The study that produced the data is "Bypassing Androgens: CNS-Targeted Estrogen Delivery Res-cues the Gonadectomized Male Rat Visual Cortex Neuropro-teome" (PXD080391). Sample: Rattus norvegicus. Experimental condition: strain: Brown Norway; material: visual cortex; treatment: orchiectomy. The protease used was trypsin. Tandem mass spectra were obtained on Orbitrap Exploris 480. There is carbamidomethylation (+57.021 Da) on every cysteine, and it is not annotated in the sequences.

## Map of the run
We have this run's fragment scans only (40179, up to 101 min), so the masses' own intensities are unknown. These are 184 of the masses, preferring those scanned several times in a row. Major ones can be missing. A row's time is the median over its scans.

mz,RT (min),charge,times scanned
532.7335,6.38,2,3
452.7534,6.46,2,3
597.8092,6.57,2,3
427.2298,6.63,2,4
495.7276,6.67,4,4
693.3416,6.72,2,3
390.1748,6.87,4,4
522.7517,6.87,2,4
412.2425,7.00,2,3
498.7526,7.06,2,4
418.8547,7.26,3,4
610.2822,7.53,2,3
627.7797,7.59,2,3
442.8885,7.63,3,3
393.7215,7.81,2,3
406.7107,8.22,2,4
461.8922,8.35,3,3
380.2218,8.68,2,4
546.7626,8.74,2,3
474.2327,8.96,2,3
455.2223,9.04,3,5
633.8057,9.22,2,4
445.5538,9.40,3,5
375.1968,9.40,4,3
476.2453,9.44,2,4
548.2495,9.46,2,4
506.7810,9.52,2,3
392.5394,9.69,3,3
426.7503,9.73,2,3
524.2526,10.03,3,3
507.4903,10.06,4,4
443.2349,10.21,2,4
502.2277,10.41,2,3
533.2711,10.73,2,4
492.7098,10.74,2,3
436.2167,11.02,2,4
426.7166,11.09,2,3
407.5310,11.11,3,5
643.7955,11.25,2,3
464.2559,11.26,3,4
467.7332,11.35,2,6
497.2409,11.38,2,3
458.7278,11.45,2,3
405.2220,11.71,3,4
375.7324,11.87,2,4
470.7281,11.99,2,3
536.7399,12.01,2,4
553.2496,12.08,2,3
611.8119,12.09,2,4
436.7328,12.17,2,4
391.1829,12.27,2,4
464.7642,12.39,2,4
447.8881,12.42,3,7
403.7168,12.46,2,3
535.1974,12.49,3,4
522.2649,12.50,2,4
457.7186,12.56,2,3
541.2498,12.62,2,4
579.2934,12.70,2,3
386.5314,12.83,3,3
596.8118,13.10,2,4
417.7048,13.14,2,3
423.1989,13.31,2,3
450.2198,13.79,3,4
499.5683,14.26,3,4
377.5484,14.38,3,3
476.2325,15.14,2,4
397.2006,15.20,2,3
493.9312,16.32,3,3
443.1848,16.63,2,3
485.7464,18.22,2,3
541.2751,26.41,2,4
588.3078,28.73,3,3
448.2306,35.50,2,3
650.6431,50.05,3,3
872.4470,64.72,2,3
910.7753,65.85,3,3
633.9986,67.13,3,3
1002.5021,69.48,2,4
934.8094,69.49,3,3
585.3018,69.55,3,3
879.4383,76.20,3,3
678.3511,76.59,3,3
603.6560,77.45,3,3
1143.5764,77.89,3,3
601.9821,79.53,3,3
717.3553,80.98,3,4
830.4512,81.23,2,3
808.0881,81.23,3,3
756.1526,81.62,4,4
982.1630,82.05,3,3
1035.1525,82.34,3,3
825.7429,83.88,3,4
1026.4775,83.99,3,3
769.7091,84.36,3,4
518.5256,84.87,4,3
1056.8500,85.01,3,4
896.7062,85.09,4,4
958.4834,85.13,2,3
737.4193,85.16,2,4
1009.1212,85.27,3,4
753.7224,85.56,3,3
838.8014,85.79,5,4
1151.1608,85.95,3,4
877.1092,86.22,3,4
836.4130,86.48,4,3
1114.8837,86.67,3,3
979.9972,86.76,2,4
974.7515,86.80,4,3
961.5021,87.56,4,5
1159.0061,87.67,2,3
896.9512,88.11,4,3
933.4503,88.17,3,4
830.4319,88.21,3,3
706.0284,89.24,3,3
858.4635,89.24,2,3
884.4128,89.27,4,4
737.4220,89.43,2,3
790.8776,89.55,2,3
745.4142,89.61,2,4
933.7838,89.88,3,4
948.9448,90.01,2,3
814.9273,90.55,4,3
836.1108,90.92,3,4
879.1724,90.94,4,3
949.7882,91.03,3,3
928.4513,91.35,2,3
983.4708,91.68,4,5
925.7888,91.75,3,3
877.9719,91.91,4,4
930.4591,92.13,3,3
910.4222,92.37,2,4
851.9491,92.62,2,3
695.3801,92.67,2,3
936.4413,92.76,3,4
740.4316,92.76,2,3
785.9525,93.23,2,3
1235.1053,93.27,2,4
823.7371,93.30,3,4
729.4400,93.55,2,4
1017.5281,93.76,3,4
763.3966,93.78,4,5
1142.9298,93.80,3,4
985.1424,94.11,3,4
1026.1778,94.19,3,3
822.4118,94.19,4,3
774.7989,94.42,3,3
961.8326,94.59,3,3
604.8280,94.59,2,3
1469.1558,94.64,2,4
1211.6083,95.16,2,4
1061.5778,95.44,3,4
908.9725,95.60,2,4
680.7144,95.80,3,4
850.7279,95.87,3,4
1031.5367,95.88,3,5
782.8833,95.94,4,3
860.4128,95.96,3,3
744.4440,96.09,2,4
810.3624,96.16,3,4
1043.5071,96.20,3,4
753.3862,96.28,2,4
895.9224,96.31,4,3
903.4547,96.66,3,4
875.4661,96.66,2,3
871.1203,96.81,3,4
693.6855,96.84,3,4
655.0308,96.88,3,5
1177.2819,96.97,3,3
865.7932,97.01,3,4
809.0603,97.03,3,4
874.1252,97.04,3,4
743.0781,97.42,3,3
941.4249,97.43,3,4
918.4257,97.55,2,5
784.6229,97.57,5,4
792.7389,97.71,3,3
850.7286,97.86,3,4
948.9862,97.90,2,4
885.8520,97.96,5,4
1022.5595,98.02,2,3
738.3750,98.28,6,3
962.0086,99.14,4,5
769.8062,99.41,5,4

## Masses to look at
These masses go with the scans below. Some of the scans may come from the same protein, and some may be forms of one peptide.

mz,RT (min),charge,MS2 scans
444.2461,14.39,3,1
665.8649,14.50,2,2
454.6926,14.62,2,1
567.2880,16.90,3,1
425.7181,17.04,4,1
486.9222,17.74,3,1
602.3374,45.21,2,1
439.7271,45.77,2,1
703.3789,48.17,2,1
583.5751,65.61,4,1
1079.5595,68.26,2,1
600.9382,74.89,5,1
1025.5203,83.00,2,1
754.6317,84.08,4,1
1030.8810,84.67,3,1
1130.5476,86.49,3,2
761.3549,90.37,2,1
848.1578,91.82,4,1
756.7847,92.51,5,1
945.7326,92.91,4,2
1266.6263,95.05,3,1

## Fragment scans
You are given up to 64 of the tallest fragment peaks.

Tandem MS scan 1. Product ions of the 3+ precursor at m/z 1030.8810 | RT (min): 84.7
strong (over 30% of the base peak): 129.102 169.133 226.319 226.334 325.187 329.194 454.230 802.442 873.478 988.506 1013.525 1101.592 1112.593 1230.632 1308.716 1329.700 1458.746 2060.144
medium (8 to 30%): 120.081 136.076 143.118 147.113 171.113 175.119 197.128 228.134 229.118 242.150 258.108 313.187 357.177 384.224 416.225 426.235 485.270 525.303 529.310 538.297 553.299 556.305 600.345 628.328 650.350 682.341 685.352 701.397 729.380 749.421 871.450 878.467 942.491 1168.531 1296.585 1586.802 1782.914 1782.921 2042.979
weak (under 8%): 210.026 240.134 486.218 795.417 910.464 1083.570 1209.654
Fragment matches:
| m/z | ion |
|---|---|
| 175.119 | y1 |
| 329.194 | y3 |
| 416.225 | y4 |
| 529.310 | y5 |
| 600.345 | y6 |
| 701.397 | y7 |
| 802.442 | y8 |
| 873.478 | y9 |
| 988.506 | y10 |
| 1101.592 | y11 |
| 1230.632 | y12 |
| 1329.700 | y13 |
| 1458.746 | y14 |
| 1586.802 | y15 |
| 1782.921 | y17 |
| 171.113 | b2 |
| 242.150 | b3 |
| 313.187 | b4 |
| 384.224 | b5 |
| 485.270 | b6 |
| 556.305 | b7 |
| 685.352 | b8 |
| 942.491 | b10 |
| 1013.525 | b11 |
| 1112.593 | b12 |
| 1209.654 | b13 |
| 1308.716 | b14 |
| 1083.570 | y11-H2O |
| 538.297 | b7-H2O |
| 143.118 | a2 |
| 169.133 | VP-CO internal |
| 197.128 | VP internal |
| 228.134 | VQ internal |
| 229.118 | EV internal |
| 258.108 | QE internal |
| 325.187 | PVQ internal |
| 357.177 | VQE internal |
| 454.230 | PVQE internal |
| 486.218 | QEVE internal |
| 553.299 | PVQEV internal |
| 650.350 | PVPVQE internal |
| 682.341 | PVQEVE internal |
Best candidate: AVAAATAEKEAVPVPVQEVEIDATTALSGPR
Reliability: confident

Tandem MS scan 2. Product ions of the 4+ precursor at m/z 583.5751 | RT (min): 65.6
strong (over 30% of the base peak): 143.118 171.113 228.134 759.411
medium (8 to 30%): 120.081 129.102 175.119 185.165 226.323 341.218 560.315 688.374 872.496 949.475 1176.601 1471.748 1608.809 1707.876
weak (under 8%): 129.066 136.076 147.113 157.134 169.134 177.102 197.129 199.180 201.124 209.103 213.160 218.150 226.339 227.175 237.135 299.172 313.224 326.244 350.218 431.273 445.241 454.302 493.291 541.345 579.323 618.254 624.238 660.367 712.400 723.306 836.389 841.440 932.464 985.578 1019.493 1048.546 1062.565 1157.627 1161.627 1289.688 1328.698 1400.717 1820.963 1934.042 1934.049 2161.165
Fragment matches:
| m/z | ion |
|---|---|
| 175.119 | y1 |
| 431.273 | y3 |
| 560.315 | y4 |
| 688.374 | y5 |
| 759.411 | y6 |
| 872.496 | y7 |
| 985.578 | y8 |
| 493.291 | y8^2+ |
| 1157.627 | y10 |
| 579.323 | y10^2+ |
| 1400.717 | y12 |
| 1471.748 | y13 |
| 1608.809 | y14 |
| 1707.876 | y15 |
| 1820.963 | y16 |
| 1934.049 | y17 |
| 2161.165 | y20 |
| 171.113 | b2 |
| 228.134 | b3 |
| 299.172 | b4 |
| 1328.698 | b14-H2O |
| 143.118 | a2 |
| 129.066 | GA internal |
| 185.165 | VI-CO internal |
| 199.180 | IL-CO internal |
| 209.103 | HA internal |
| 213.160 | VI internal |
| 227.175 | IL internal |
| 237.135 | VH internal |
| 326.244 | VIL internal |
| 341.218 | LGAV internal |
| 350.218 | LVH internal |
Best candidate: GLGAVILVHAENGDLIAQEQKR
Reliability: confident

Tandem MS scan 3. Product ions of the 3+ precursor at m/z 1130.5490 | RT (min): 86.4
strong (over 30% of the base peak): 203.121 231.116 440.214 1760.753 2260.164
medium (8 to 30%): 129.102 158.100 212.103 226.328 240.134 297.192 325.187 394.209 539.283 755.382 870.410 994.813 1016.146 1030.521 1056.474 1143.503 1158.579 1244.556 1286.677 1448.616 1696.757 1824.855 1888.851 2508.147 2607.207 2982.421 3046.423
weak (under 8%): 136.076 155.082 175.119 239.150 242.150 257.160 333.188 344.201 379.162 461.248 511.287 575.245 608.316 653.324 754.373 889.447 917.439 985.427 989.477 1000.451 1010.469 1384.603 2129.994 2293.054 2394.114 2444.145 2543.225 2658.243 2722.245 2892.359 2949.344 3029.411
Fragment matches:
| m/z | ion |
|---|---|
| 175.119 | y1 |
| 333.188 | y3 |
| 461.248 | y4 |
| 608.316 | y5 |
| 755.382 | y6 |
| 870.410 | y7 |
| 1056.474 | y9 |
| 1143.503 | y10 |
| 1244.556 | y11 |
| 1448.616 | y13 |
| 1760.753 | y16 |
| 1888.851 | y17 |
| 2129.994 | y19 |
| 2293.054 | y20 |
| 2394.114 | y21 |
| 2508.147 | y22 |
| 2607.207 | y23 |
| 2722.245 | y24 |
| 2892.359 | y26 |
| 2949.344 | y27 |
| 3046.423 | y28 |
| 1016.146 | y28^3+ |
| 231.116 | b2 |
| 344.201 | b3 |
| 1696.757 | y16-CH4SO |
| 1824.855 | y17-CH4SO |
| 1000.451 | y18-NH3^2+ |
| 2444.145 | y22-CH4SO |
| 2543.225 | y23-CH4SO |
| 2658.243 | y24-CH4SO |
| 2982.421 | y28-CH4SO |
| 3029.411 | y28-NH3 |
| 1158.579 | b22-H2O^2+ |
| 203.121 | a2 |
| 155.082 | PG internal |
| 212.103 | PGG internal |
| 242.150 | LQ internal |
| 257.160 | QK internal |
| 325.187 | IPGG internal |
| 379.162 | NTY internal |
| 440.214 | PGGID internal |
| 539.283 | PGGIDV internal |
| 136.076 | imm Y |
Best candidate: MVIPGGIDVNTYLQKPSQGM[+15.9949]TSADDFFQGTR
Reliability: probable

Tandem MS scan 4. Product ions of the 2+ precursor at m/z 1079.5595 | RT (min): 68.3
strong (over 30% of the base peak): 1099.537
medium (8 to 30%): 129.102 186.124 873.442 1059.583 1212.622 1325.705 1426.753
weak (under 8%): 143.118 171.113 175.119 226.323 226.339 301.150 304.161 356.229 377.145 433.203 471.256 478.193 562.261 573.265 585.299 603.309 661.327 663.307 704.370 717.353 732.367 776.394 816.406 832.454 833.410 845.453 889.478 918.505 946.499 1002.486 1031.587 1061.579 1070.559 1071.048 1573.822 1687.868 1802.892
Fragment matches:
| m/z | ion |
|---|---|
| 175.119 | y1 |
| 304.161 | y2 |
| 433.203 | y3 |
| 603.309 | y5 |
| 717.353 | y6 |
| 873.442 | y8 |
| 1002.486 | y9 |
| 1099.537 | y10 |
| 1212.622 | y11 |
| 1325.705 | y12 |
| 1426.753 | y13 |
| 1573.822 | y14 |
| 1687.868 | y15 |
| 1802.892 | y16 |
| 171.113 | b2 |
| 356.229 | b4 |
| 471.256 | b5 |
| 585.299 | b6 |
| 732.367 | b7 |
| 833.410 | b8 |
| 946.499 | b9 |
| 1059.583 | b10 |
| 143.118 | a2 |
| 704.370 | a7 |
| 918.505 | a9 |
| 1031.587 | a10 |
| 1070.559 | p-H2O^2+ |
| 1071.048 | p-NH3^2+ |
| 186.124 | GK internal |
| 301.150 | GKD internal |
| 377.145 | DNF internal |
| 478.193 | DNFT internal |
Best candidate: AVGKDNFTLIPEGVNGIEER
Reliability: confident

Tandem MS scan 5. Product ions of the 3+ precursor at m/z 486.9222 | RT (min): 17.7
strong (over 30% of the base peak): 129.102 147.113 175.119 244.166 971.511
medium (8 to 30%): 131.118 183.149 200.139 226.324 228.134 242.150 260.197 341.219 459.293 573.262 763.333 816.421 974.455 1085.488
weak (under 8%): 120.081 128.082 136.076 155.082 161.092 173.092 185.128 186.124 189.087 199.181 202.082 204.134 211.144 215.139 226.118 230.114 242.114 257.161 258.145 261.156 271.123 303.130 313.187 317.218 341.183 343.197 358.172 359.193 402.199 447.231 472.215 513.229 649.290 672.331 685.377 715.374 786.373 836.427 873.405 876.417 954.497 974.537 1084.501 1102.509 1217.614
Fragment matches:
| m/z | ion |
|---|---|
| 147.113 | y1 |
| 244.166 | y2 |
| 359.193 | y3 |
| 715.374 | y6 |
| 816.421 | y7 |
| 1217.614 | y11 |
| 242.150 | b2 |
| 343.197 | b3 |
| 129.102 | y1-H2O |
| 341.183 | y3-H2O |
| 303.130 | TSN internal |
| 358.172 | KND internal |
| 402.199 | TSNV internal |
| 472.215 | NKND internal |
Best candidate: IQTSNVTNKNDPK
Reliability: confident

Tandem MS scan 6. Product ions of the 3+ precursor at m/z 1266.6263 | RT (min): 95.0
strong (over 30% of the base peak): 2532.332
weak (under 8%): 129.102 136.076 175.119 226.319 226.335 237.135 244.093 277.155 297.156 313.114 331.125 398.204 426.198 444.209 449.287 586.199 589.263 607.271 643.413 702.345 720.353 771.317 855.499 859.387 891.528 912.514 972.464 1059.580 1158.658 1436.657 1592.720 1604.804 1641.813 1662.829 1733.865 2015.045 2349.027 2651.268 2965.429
Fragment matches:
| m/z | ion |
|---|---|
| 643.413 | y6 |
| 855.499 | y8 |
| 912.514 | y9 |
| 1059.580 | y10 |
| 1158.658 | y11 |
| 1604.804 | y15 |
| 2651.268 | y24 |
| 2965.429 | y28 |
| 244.093 | b2 |
| 331.125 | b3 |
| 444.209 | b4 |
| 607.271 | b5 |
| 720.353 | b6 |
| 129.102 | y1-H2O |
| 313.114 | b3-H2O |
| 426.198 | b4-H2O |
| 589.263 | b5-H2O |
| 702.345 | b6-H2O |
| 586.199 | PEEDD internal |
| 136.076 | imm Y |
Best candidate: ENSIYLIGGSIPEEDDGKLYNTCAVFGPDGNLLVK
Reliability: probable

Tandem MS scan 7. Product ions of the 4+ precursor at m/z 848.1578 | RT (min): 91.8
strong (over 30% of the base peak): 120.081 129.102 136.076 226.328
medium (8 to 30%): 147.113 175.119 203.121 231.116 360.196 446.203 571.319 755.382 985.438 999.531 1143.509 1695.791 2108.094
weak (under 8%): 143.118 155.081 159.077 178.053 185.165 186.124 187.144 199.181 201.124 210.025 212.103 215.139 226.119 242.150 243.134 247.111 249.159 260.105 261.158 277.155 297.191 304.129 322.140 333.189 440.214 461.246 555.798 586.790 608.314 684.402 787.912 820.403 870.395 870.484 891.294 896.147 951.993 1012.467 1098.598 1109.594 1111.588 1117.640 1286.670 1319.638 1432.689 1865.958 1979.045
Same neutral mass as scan 3, at another charge, but 5 min later. A modification may sit on another residue here, which would move the fragments between the two sites. The peaks in common include scan 3's y1, y3, y4, y5, y6 and y10.
Fragment matches:
| m/z | ion |
|---|---|
| 175.119 | y1 |
| 333.189 | y3 |
| 461.246 | y4 |
| 608.314 | y5 |
| 755.382 | y6 |
| 985.438 | y8 |
| 1143.509 | y10 |
| 247.111 | b2 |
| 360.196 | b3 |
| 212.103 | PGG internal |
| 440.214 | PGGID internal |
| 120.081 | imm F |
| 136.076 | imm Y |
Best candidate: M[+15.9949]VIPGGIDVNTYLQKPSQGMTSADDFFQGTR
Reliability: possible
Other possibilities: MVIPGGIDVNTYLQKPSQGM[+15.9949]TSADDFFQGTR [unlikely]

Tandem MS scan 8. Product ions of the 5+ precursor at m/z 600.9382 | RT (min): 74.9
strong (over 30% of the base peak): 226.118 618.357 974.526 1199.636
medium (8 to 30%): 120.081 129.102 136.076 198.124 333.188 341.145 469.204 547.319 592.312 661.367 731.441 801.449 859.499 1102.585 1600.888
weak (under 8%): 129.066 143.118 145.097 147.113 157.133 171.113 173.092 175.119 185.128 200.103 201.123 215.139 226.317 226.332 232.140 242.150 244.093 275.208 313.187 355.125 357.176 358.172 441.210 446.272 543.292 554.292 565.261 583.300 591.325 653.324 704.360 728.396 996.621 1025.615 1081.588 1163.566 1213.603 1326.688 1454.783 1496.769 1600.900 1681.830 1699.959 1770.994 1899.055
Fragment matches:
| m/z | ion |
|---|---|
| 147.113 | y1 |
| 275.208 | y2 |
| 1600.888 | y13 |
| 1699.959 | y14 |
| 1770.994 | y15 |
| 1899.055 | y16 |
| 185.128 | b2 |
| 704.360 | b6 |
| 129.102 | y1-H2O |
| 157.133 | a2 |
| 120.081 | imm F |
| 136.076 | imm Y |
Best candidate: LALENYITALQAVPPRPHHVFNMLKK
Reliability: probable

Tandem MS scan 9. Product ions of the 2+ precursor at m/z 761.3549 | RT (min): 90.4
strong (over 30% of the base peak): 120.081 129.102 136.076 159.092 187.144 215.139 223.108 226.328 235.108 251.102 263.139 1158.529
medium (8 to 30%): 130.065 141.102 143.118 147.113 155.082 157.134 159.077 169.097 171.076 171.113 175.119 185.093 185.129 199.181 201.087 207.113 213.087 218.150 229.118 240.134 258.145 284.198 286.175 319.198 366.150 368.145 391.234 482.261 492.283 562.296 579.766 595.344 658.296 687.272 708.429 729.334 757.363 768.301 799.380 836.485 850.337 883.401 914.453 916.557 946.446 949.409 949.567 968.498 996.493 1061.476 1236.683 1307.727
Fragment matches:
| m/z | ion |
|---|---|
| 147.113 | y1 |
| 391.234 | y3 |
| 492.283 | y4 |
| 799.380 | y6 |
| 946.446 | y7 |
| 1061.476 | y8 |
| 1158.529 | y9 |
| 579.766 | y9^2+ |
| 251.102 | b2 |
| 129.102 | y1-H2O |
| 223.108 | a2 |
| 768.301 | PDFCFT internal |
| 120.081 | imm F |
| 136.076 | imm Y |
Best candidate: SYLPDFCFTPFK
Reliability: confident

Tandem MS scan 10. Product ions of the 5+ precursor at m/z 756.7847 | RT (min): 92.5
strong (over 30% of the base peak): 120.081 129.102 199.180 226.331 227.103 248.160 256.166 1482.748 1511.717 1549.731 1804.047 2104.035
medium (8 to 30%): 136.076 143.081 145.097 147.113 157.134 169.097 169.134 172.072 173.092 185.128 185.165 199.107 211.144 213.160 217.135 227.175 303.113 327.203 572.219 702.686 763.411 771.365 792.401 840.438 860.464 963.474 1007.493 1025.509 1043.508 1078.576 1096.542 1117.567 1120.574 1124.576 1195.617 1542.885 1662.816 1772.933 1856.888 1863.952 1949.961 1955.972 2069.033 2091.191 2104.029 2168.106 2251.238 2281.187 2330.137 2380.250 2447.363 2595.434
Fragment matches:
| m/z | ion |
|---|---|
| 147.113 | y1 |
| 248.160 | y2 |
| 771.365 | y7 |
| 1549.731 | y13 |
| 1662.816 | y14 |
| 1949.961 | y17 |
| 2104.035 | y19 |
| 2330.137 | y21 |
| 143.081 | b2 |
| 256.166 | b3 |
| 327.203 | b4 |
| 129.102 | y1-H2O |
| 173.092 | y3-H2O^2+ |
| 1043.508 | y19-H2O^2+ |
| 120.081 | imm F |
Best candidate: AALAGGTTMIIDHVVPEPGSSLLTSFEKWHEAADTK
Reliability: probable

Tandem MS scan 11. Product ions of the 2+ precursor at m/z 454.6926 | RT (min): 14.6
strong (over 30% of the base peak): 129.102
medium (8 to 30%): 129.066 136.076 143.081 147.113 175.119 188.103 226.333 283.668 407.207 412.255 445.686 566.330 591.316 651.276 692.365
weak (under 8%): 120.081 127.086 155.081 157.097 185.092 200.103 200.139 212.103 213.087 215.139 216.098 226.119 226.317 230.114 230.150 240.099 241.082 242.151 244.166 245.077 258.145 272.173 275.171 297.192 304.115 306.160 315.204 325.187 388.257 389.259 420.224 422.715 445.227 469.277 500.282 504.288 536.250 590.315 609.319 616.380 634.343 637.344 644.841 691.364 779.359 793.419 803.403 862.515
Fragment matches:
| m/z | ion |
|---|---|
| 175.119 | y1 |
| 306.160 | y2 |
| 407.207 | y3 |
| 536.250 | y4 |
| 651.276 | y5 |
| 240.099 | b2-H2O |
| 241.082 | b2-NH3 |
| 230.114 | a2 |
| 445.686 | p-H2O^2+ |
Best candidate: QEDETMR
Reliability: confident
Apparently also in the isolation window: AQTKAPAKPGPPAK, charge 3, m/z 454.60; its peaks: y1 147.113, b2 200.103, y3 315.204, y4 412.255, y5 469.277, b5 500.282, y6 566.330, y9 862.515

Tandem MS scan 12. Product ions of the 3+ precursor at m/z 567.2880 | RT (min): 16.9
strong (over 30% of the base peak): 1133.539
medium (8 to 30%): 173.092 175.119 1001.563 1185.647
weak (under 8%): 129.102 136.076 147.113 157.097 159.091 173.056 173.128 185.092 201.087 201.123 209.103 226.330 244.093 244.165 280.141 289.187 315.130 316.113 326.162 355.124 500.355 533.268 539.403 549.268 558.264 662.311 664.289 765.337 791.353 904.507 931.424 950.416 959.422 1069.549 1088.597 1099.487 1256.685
Fragment matches:
| m/z | ion |
|---|---|
| 147.113 | y1 |
| 500.355 | y4 |
| 904.507 | y8 |
| 1001.563 | y9 |
| 1088.597 | y10 |
| 1185.647 | y11 |
| 1256.685 | y12 |
| 201.087 | b2 |
| 316.113 | b3 |
| 129.102 | y1-H2O |
| 355.124 | b4-H2O |
| 173.092 | a2 |
| 244.093 | DGA internal |
| 315.130 | DGAA internal |
Best candidate: AEDGAAPSPSSETPKKK
Reliability: confident
Apparently also in the isolation window: WREEQTER, charge 2, m/z 567.27; its peaks: y1 175.119, y4 533.268, y5 662.311, y6 791.353, b7 959.422

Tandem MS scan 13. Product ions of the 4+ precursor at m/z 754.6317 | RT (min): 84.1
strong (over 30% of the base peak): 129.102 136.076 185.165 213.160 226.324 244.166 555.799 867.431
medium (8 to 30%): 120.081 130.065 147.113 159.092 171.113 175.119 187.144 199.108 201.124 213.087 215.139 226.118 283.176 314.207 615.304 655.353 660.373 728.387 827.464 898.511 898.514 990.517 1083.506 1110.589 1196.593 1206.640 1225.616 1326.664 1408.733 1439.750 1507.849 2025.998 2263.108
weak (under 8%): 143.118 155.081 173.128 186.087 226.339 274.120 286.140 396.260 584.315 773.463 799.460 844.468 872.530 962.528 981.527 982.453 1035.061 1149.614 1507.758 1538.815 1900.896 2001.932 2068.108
Fragment matches:
| m/z | ion |
|---|---|
| 175.119 | y1 |
| 844.468 | y6 |
| 981.527 | y7 |
| 1149.614 | y9 |
| 1206.640 | y10 |
| 1408.733 | y12 |
| 2025.998 | y18 |
| 615.304 | b5 |
| 728.387 | b6 |
| 827.464 | b7 |
| 990.517 | b8 |
| 867.431 | b23^3+ |
| 799.460 | a7 |
| 962.528 | a8 |
| 226.118 | PGA internal |
| 120.081 | imm F |
| 136.076 | imm Y |
| 159.092 | imm W |
Best candidate: RGCQLLVYPGAFNMTTGPAHWELLQR
Reliability: probable

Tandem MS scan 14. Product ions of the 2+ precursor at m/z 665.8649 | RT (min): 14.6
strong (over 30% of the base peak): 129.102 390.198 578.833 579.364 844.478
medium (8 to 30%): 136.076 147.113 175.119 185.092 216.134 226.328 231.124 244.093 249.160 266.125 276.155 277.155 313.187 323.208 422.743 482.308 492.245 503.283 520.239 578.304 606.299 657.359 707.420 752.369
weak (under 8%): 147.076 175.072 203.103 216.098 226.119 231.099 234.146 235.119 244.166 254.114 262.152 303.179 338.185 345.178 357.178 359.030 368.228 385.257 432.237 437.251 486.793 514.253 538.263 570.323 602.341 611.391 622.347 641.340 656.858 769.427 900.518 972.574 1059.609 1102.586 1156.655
Fragment matches:
| m/z | ion |
|---|---|
| 175.119 | y1 |
| 385.257 | y3 |
| 482.308 | y4 |
| 579.364 | y5 |
| 707.420 | y6 |
| 844.478 | y7 |
| 422.743 | y7^2+ |
| 972.574 | y8 |
| 486.793 | y8^2+ |
| 1059.609 | y9 |
| 1156.655 | y10 |
| 578.833 | y10^2+ |
| 622.347 | y11^2+ |
| 175.072 | b2 |
| 752.369 | b7 |
| 368.228 | y3-NH3 |
| 570.323 | y10-NH3^2+ |
| 254.114 | b3-H2O |
| 606.299 | b6-H2O |
| 147.076 | a2 |
| 656.858 | p-H2O^2+ |
| 657.359 | p-NH3^2+ |
| 185.092 | SP internal |
| 216.134 | SK internal |
| 226.119 | QP internal |
| 266.125 | HQ internal |
| 313.187 | PSK internal |
| 578.304 | PSKHQ internal |
Best candidate: SSPSKHQPPPIR
Reliability: confident

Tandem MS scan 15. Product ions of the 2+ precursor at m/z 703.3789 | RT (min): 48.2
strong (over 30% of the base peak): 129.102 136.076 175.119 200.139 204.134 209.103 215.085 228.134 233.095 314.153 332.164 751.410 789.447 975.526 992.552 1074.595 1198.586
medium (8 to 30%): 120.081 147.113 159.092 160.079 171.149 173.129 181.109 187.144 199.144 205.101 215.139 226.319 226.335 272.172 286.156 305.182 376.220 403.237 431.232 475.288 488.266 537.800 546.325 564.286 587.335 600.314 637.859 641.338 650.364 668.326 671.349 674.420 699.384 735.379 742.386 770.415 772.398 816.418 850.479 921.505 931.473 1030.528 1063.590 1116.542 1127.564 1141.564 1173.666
Fragment matches:
| m/z | ion |
|---|---|
| 147.113 | y1 |
| 204.134 | y2 |
| 305.182 | y3 |
| 376.220 | y4 |
| 475.288 | y5 |
| 546.325 | y6 |
| 674.420 | y7 |
| 789.447 | y8 |
| 975.526 | y9 |
| 488.266 | y9^2+ |
| 1074.595 | y10 |
| 537.800 | y10^2+ |
| 1173.666 | y11 |
| 587.335 | y11^2+ |
| 637.859 | y12^2+ |
| 233.095 | b2 |
| 332.164 | b3 |
| 431.232 | b4 |
| 931.473 | b8 |
| 129.102 | y1-H2O |
| 215.085 | b2-H2O |
| 314.153 | b3-H2O |
| 205.101 | a2 |
| 403.237 | a4 |
| 171.149 | VV-CO internal |
| 199.144 | VV internal |
| 200.139 | KA internal |
| 286.156 | VW internal |
| 159.092 | imm W |
Best candidate: MTVVWDKAVATGK
Reliability: confident

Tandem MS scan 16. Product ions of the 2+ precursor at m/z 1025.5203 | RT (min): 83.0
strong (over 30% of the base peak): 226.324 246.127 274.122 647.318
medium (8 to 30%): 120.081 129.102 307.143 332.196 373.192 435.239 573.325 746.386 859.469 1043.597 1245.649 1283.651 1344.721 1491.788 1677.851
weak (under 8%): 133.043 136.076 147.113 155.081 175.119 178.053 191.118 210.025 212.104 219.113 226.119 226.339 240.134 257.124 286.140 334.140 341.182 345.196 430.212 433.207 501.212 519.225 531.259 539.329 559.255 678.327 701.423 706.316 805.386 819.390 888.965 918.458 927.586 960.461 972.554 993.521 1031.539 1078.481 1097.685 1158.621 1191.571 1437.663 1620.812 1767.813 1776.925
Fragment matches:
| m/z | ion |
|---|---|
| 147.113 | y1 |
| 307.143 | y2 |
| 435.239 | y3 |
| 647.318 | y5 |
| 746.386 | y6 |
| 859.469 | y7 |
| 972.554 | y8 |
| 1043.597 | y9 |
| 1158.621 | y10 |
| 1245.649 | y11 |
| 1344.721 | y12 |
| 1491.788 | y13 |
| 1677.851 | y15 |
| 1776.925 | y16 |
| 888.965 | y16^2+ |
| 274.122 | b2 |
| 373.192 | b3 |
| 430.212 | b4 |
| 559.255 | b5 |
| 706.316 | b6 |
| 805.386 | b7 |
| 1078.481 | b10 |
| 1191.571 | b11 |
| 129.102 | y1-H2O |
| 133.043 | a1 |
| 246.127 | a2 |
| 345.196 | a3 |
| 531.259 | a5 |
| 678.327 | a6 |
| 286.140 | VGE internal |
| 334.140 | GEF internal |
| 341.182 | PDK internal |
| 433.207 | VGEF internal |
| 501.212 | PDKC internal |
| 120.081 | imm F |
Best candidate: CLVGEFVSDALLVPDKCK
Reliability: confident
Apparently also in the isolation window: AFLLMVSQHQQPQENEVAVLLKPISEK, charge 3, m/z 1026.22; its peaks: b2 219.113, b3 332.196, y5 573.325, y6 701.423, y8 927.586, b11 1283.651

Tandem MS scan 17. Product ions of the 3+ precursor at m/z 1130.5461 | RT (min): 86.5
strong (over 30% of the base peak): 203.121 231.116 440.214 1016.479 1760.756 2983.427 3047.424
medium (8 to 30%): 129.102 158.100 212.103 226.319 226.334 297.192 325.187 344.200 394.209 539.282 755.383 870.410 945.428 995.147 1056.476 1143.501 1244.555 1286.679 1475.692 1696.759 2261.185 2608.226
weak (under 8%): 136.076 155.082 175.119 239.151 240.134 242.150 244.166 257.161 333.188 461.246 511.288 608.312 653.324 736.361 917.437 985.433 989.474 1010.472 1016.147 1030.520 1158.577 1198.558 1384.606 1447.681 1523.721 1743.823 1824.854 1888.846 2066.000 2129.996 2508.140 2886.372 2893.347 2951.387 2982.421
Same precursor as scan 3 and at about the same time. Recurring here: that scan's y9, y10, y11, y16, y17, y19, y22 and y28^3+.
Fragment matches:
| m/z | ion |
|---|---|
| 175.119 | y1 |
| 333.188 | y3 |
| 461.246 | y4 |
| 608.312 | y5 |
| 755.383 | y6 |
| 870.410 | y7 |
| 985.433 | y8 |
| 1056.476 | y9 |
| 1143.501 | y10 |
| 1244.555 | y11 |
| 1760.756 | y16 |
| 1888.846 | y17 |
| 2129.996 | y19 |
| 2508.140 | y22 |
| 1523.721 | y28^2+ |
| 1016.147 | y28^3+ |
| 231.116 | b2 |
| 344.200 | b3 |
| 1384.606 | y13-CH4SO |
| 1696.759 | y16-CH4SO |
| 1824.854 | y17-CH4SO |
| 2066.000 | y19-CH4SO |
| 2982.421 | y28-CH4SO |
| 1158.577 | b22-H2O^2+ |
| 203.121 | a2 |
| 155.082 | PG internal |
| 212.103 | PGG internal |
| 242.150 | LQ internal |
| 257.161 | QK internal |
| 325.187 | IPGG internal |
| 440.214 | PGGID internal |
| 539.282 | PGGIDV internal |
| 136.076 | imm Y |
Best candidate: MVIPGGIDVNTYLQKPSQGM[+15.9949]TSADDFFQGTR
Reliability: confident

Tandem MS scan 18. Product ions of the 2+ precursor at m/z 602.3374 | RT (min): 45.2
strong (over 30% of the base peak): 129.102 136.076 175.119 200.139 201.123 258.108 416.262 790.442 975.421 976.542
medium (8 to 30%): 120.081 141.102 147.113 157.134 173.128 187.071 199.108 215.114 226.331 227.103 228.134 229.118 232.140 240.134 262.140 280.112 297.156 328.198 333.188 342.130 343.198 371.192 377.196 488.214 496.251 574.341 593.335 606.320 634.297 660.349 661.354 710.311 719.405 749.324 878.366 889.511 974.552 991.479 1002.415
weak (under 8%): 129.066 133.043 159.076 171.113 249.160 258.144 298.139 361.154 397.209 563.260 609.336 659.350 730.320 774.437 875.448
Fragment matches:
| m/z | ion |
|---|---|
| 175.119 | y1 |
| 606.320 | y6 |
| 719.405 | y7 |
| 790.442 | y8 |
| 889.511 | y9 |
| 976.542 | y10 |
| 228.134 | b2 |
| 297.156 | b3-H2O |
| 298.139 | b3-NH3 |
| 397.209 | b4-NH3 |
| 200.139 | a2 |
| 593.335 | p-H2O^2+ |
| 240.134 | SVA-H2O internal |
| 258.144 | SVA internal |
Best candidate: QVSVALSSGSIR
Reliability: confident

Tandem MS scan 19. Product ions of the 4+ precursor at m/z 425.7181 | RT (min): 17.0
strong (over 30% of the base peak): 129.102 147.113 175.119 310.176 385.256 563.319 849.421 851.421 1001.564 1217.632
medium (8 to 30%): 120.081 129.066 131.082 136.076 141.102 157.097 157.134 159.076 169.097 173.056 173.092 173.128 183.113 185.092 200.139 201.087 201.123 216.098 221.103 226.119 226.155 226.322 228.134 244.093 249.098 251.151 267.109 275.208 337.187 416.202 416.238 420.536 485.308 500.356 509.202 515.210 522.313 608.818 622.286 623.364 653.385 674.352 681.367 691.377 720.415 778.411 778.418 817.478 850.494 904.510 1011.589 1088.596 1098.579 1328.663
The same neutral mass as scan 12, at another charge and at about the same time. The peaks in common include that scan's b2, y1, y4, y8, y9 and y10.
Fragment matches:
| m/z | ion |
|---|---|
| 147.113 | y1 |
| 275.208 | y2 |
| 500.356 | y4 |
| 817.478 | y7 |
| 904.510 | y8 |
| 1001.564 | y9 |
| 1088.596 | y10 |
| 201.087 | b2 |
| 515.210 | b6 |
| 129.102 | y1-H2O |
| 173.092 | a2 |
Best candidate: AEDGAAPSPSSETPKKK
Reliability: confident

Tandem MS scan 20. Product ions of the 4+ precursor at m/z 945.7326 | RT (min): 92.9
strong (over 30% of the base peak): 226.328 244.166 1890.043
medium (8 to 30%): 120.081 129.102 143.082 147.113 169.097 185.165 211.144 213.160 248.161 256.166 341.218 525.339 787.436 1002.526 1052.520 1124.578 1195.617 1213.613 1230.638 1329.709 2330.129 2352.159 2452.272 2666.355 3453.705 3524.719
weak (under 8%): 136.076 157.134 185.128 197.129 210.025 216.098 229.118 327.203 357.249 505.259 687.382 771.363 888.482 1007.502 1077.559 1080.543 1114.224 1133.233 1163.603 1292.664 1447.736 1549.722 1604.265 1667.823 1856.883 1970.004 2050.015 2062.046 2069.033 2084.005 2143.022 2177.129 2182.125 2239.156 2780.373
Same neutral mass as scan 10, at another charge and at about the same time. Shared peaks include scan 10's b2, b3, b4, y1, y2, y7, y13 and y21.
Fragment matches:
| m/z | ion |
|---|---|
| 147.113 | y1 |
| 248.161 | y2 |
| 505.259 | y5 |
| 771.363 | y7 |
| 1549.722 | y13 |
| 1052.520 | y19^2+ |
| 2330.129 | y21 |
| 2780.373 | y25 |
| 3453.705 | y32 |
| 3524.719 | y33 |
| 143.082 | b2 |
| 256.166 | b3 |
| 327.203 | b4 |
| 129.102 | y1-H2O |
| 216.098 | GGT internal |
| 120.081 | imm F |
Best candidate: AALAGGTTMIIDHVVPEPGSSLLTSFEKWHEAADTK
Reliability: probable
Apparently also in the isolation window: LVQFQAPHLEEPHVGLESGIGGGVVDLNTFDPALPK, charge 4, m/z 946.00; its peaks: b2 213.160, y2 244.166, b3 341.218, y3 357.249, y5 525.339, b6 687.382, y7 787.436, y8 888.482, y9 1002.526, y11 1230.638, b11 1292.664, y12 1329.709, b19 2069.033, b20 2182.125, b21 2239.156, b24 2452.272, b26 2666.355

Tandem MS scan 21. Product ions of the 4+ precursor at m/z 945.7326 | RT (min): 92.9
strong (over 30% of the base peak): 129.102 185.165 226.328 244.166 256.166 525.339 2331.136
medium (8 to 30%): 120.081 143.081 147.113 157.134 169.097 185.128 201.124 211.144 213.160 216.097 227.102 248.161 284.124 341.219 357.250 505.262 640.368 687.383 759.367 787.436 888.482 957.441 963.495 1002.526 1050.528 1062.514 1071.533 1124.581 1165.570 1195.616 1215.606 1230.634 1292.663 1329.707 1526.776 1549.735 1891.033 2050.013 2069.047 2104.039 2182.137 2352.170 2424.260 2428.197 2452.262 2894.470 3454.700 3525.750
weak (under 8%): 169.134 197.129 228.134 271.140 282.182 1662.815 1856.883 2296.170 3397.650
The same precursor as scan 20 and at about the same time. The peaks in common include scan 20's b2, b3, y1, y2, y5 and y13.
Fragment matches:
| m/z | ion |
|---|---|
| 147.113 | y1 |
| 248.161 | y2 |
| 505.262 | y5 |
| 957.441 | y8 |
| 1549.735 | y13 |
| 1662.815 | y14 |
| 2104.039 | y19 |
| 1165.570 | y21^2+ |
| 143.081 | b2 |
| 256.166 | b3 |
| 129.102 | y1-H2O |
| 120.081 | imm F |
Best candidate: AALAGGTTMIIDHVVPEPGSSLLTSFEKWHEAADTK
Reliability: probable
Apparently also in the isolation window: LVQFQAPHLEEPHVGLESGIGGGVVDLNTFDPALPK, charge 4, m/z 946.00; its peaks: b2 213.160, y2 244.166, b3 341.219, y3 357.250, y5 525.339, y6 640.368, b6 687.383, y7 787.436, y8 888.482, y9 1002.526, y11 1230.634, b11 1292.663, y12 1329.707, b13 1526.776, b19 2069.047, b20 2182.137, b22 2296.170, b24 2452.262

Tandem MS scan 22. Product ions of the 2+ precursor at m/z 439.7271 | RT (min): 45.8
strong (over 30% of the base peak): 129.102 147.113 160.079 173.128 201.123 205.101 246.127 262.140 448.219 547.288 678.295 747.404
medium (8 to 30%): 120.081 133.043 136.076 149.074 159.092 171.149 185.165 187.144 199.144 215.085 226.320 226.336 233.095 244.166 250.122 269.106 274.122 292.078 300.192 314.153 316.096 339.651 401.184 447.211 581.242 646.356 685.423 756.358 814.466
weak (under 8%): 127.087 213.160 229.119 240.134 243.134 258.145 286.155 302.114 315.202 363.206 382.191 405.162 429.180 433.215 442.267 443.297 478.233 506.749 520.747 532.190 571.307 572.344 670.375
Against scan 15, the neutral mass is about 527.30 Da lighter. The peaks in common include that scan's b2 and y1. Shifted by that mass: that scan's y8 to 262.140 (y2 here), y9 to 448.219 (y3 here), y10 to 547.288 (y4 here), y11 to 646.356 (y5 here).
Fragment matches:
| m/z | ion |
|---|---|
| 147.113 | y1 |
| 262.140 | y2 |
| 448.219 | y3 |
| 547.288 | y4 |
| 646.356 | y5 |
| 747.404 | y6 |
| 233.095 | b2 |
| 129.102 | y1-H2O |
| 215.085 | b2-H2O |
| 314.153 | b3-H2O |
| 205.101 | a2 |
| 300.192 | TVV internal |
| 401.184 | VWD internal |
| 159.092 | imm W |
Best candidate: MTVVWDK
Reliability: confident

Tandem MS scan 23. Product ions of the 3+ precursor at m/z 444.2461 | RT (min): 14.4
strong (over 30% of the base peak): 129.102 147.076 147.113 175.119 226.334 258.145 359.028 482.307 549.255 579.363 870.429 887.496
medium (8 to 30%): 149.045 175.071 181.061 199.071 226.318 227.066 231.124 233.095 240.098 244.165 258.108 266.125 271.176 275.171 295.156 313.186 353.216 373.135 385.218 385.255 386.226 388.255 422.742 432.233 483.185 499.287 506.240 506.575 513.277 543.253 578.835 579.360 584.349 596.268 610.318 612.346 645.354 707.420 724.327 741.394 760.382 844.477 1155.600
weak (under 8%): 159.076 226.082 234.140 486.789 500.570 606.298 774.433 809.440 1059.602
Same neutral mass as scan 14, in a different charge state and at about the same time. Recurring here: scan 14's y4, y5, y6, y7, y7^2+, y8^2+, y9 and y10^2+.
Fragment matches:
| m/z | ion |
|---|---|
| 175.119 | y1 |
| 385.255 | y3 |
| 482.307 | y4 |
| 579.360 | y5 |
| 707.420 | y6 |
| 844.477 | y7 |
| 422.742 | y7^2+ |
| 486.789 | y8^2+ |
| 1059.602 | y9 |
| 578.835 | y10^2+ |
| 386.226 | y10^3+ |
| 175.071 | b2 |
| 271.176 | y2-NH3 |
| 606.298 | b6-H2O |
| 147.076 | a2 |
| 313.186 | PSK internal |
Best candidate: SSPSKHQPPPIR
Reliability: confident
Apparently also in the isolation window: QDEQLQK, charge 2, m/z 444.72; its peaks: y1 147.113, y2 275.171, b3 373.135, y3 388.255, y5 645.354, y6 760.382

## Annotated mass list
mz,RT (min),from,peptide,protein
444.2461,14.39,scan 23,SSPSKHQPPPIR,Crmp1
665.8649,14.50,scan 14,SSPSKHQPPPIR,Crmp1
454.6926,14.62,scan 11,QEDETMR,Arpc3
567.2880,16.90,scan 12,AEDGAAPSPSSETPKKK,Marcks
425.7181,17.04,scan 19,AEDGAAPSPSSETPKKK,Marcks
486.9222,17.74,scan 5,IQTSNVTNKNDPK,Raly
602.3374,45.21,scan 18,QVSVALSSGSIR,Nudcd3
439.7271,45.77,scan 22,MTVVWDK,Crmp1
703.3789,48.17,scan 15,MTVVWDKAVATGK,Crmp1
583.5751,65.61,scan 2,GLGAVILVHAENGDLIAQEQKR,Crmp1
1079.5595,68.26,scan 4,AVGKDNFTLIPEGVNGIEER,Crmp1
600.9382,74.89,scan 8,LALENYITALQAVPPRPHHVFNMLKK,App
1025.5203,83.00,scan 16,CLVGEFVSDALLVPDKCK,App
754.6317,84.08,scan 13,RGCQLLVYPGAFNMTTGPAHWELLQR,Nit2
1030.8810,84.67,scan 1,AVAAATAEKEAVPVPVQEVEIDATTALSGPR,Nudcd3
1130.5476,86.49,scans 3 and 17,MVIPGGIDVNTYLQKPSQGM[+15.9949]TSADDFFQGTR,Crmp1
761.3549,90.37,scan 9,SYLPDFCFTPFK,Gfus
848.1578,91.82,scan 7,M[+15.9949]VIPGGIDVNTYLQKPSQGMTSADDFFQGTR (site uncertain),Crmp1
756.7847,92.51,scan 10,AALAGGTTMIIDHVVPEPGSSLLTSFEKWHEAADTK,Crmp1
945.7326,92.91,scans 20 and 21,AALAGGTTMIIDHVVPEPGSSLLTSFEKWHEAADTK,Crmp1
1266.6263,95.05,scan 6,ENSIYLIGGSIPEEDDGKLYNTCAVFGPDGNLLVK,Nit2

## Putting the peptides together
- Scans 1 and 18: 2 peptides of NudC domain containing 3 (Nudcd3, A0A8I6A4I4). These scans cover residues 97-127 and 216-227 of its 363 residues.
- Scans 2, 3, 4, 7, 10, 14, 15, 17, 20, 21, 22 and 23: 7 peptides of Dihydropyrimidinase-related protein 1 (Crmp1, Q62950). These scans cover residues 64-130, 190-211, 342-374 and 521-532 of its 572 residues.
- Scans 6 and 13: 2 peptides of Omega-amidase NIT2 (Nit2, Q497B0). These scans cover residues 75-109 and 168-193 of its 276 residues.
- Scans 8 and 16: 2 peptides of Amyloid-beta precursor protein (App, P08592). These scans cover residues 117-134 and 471-496 of its 770 residues.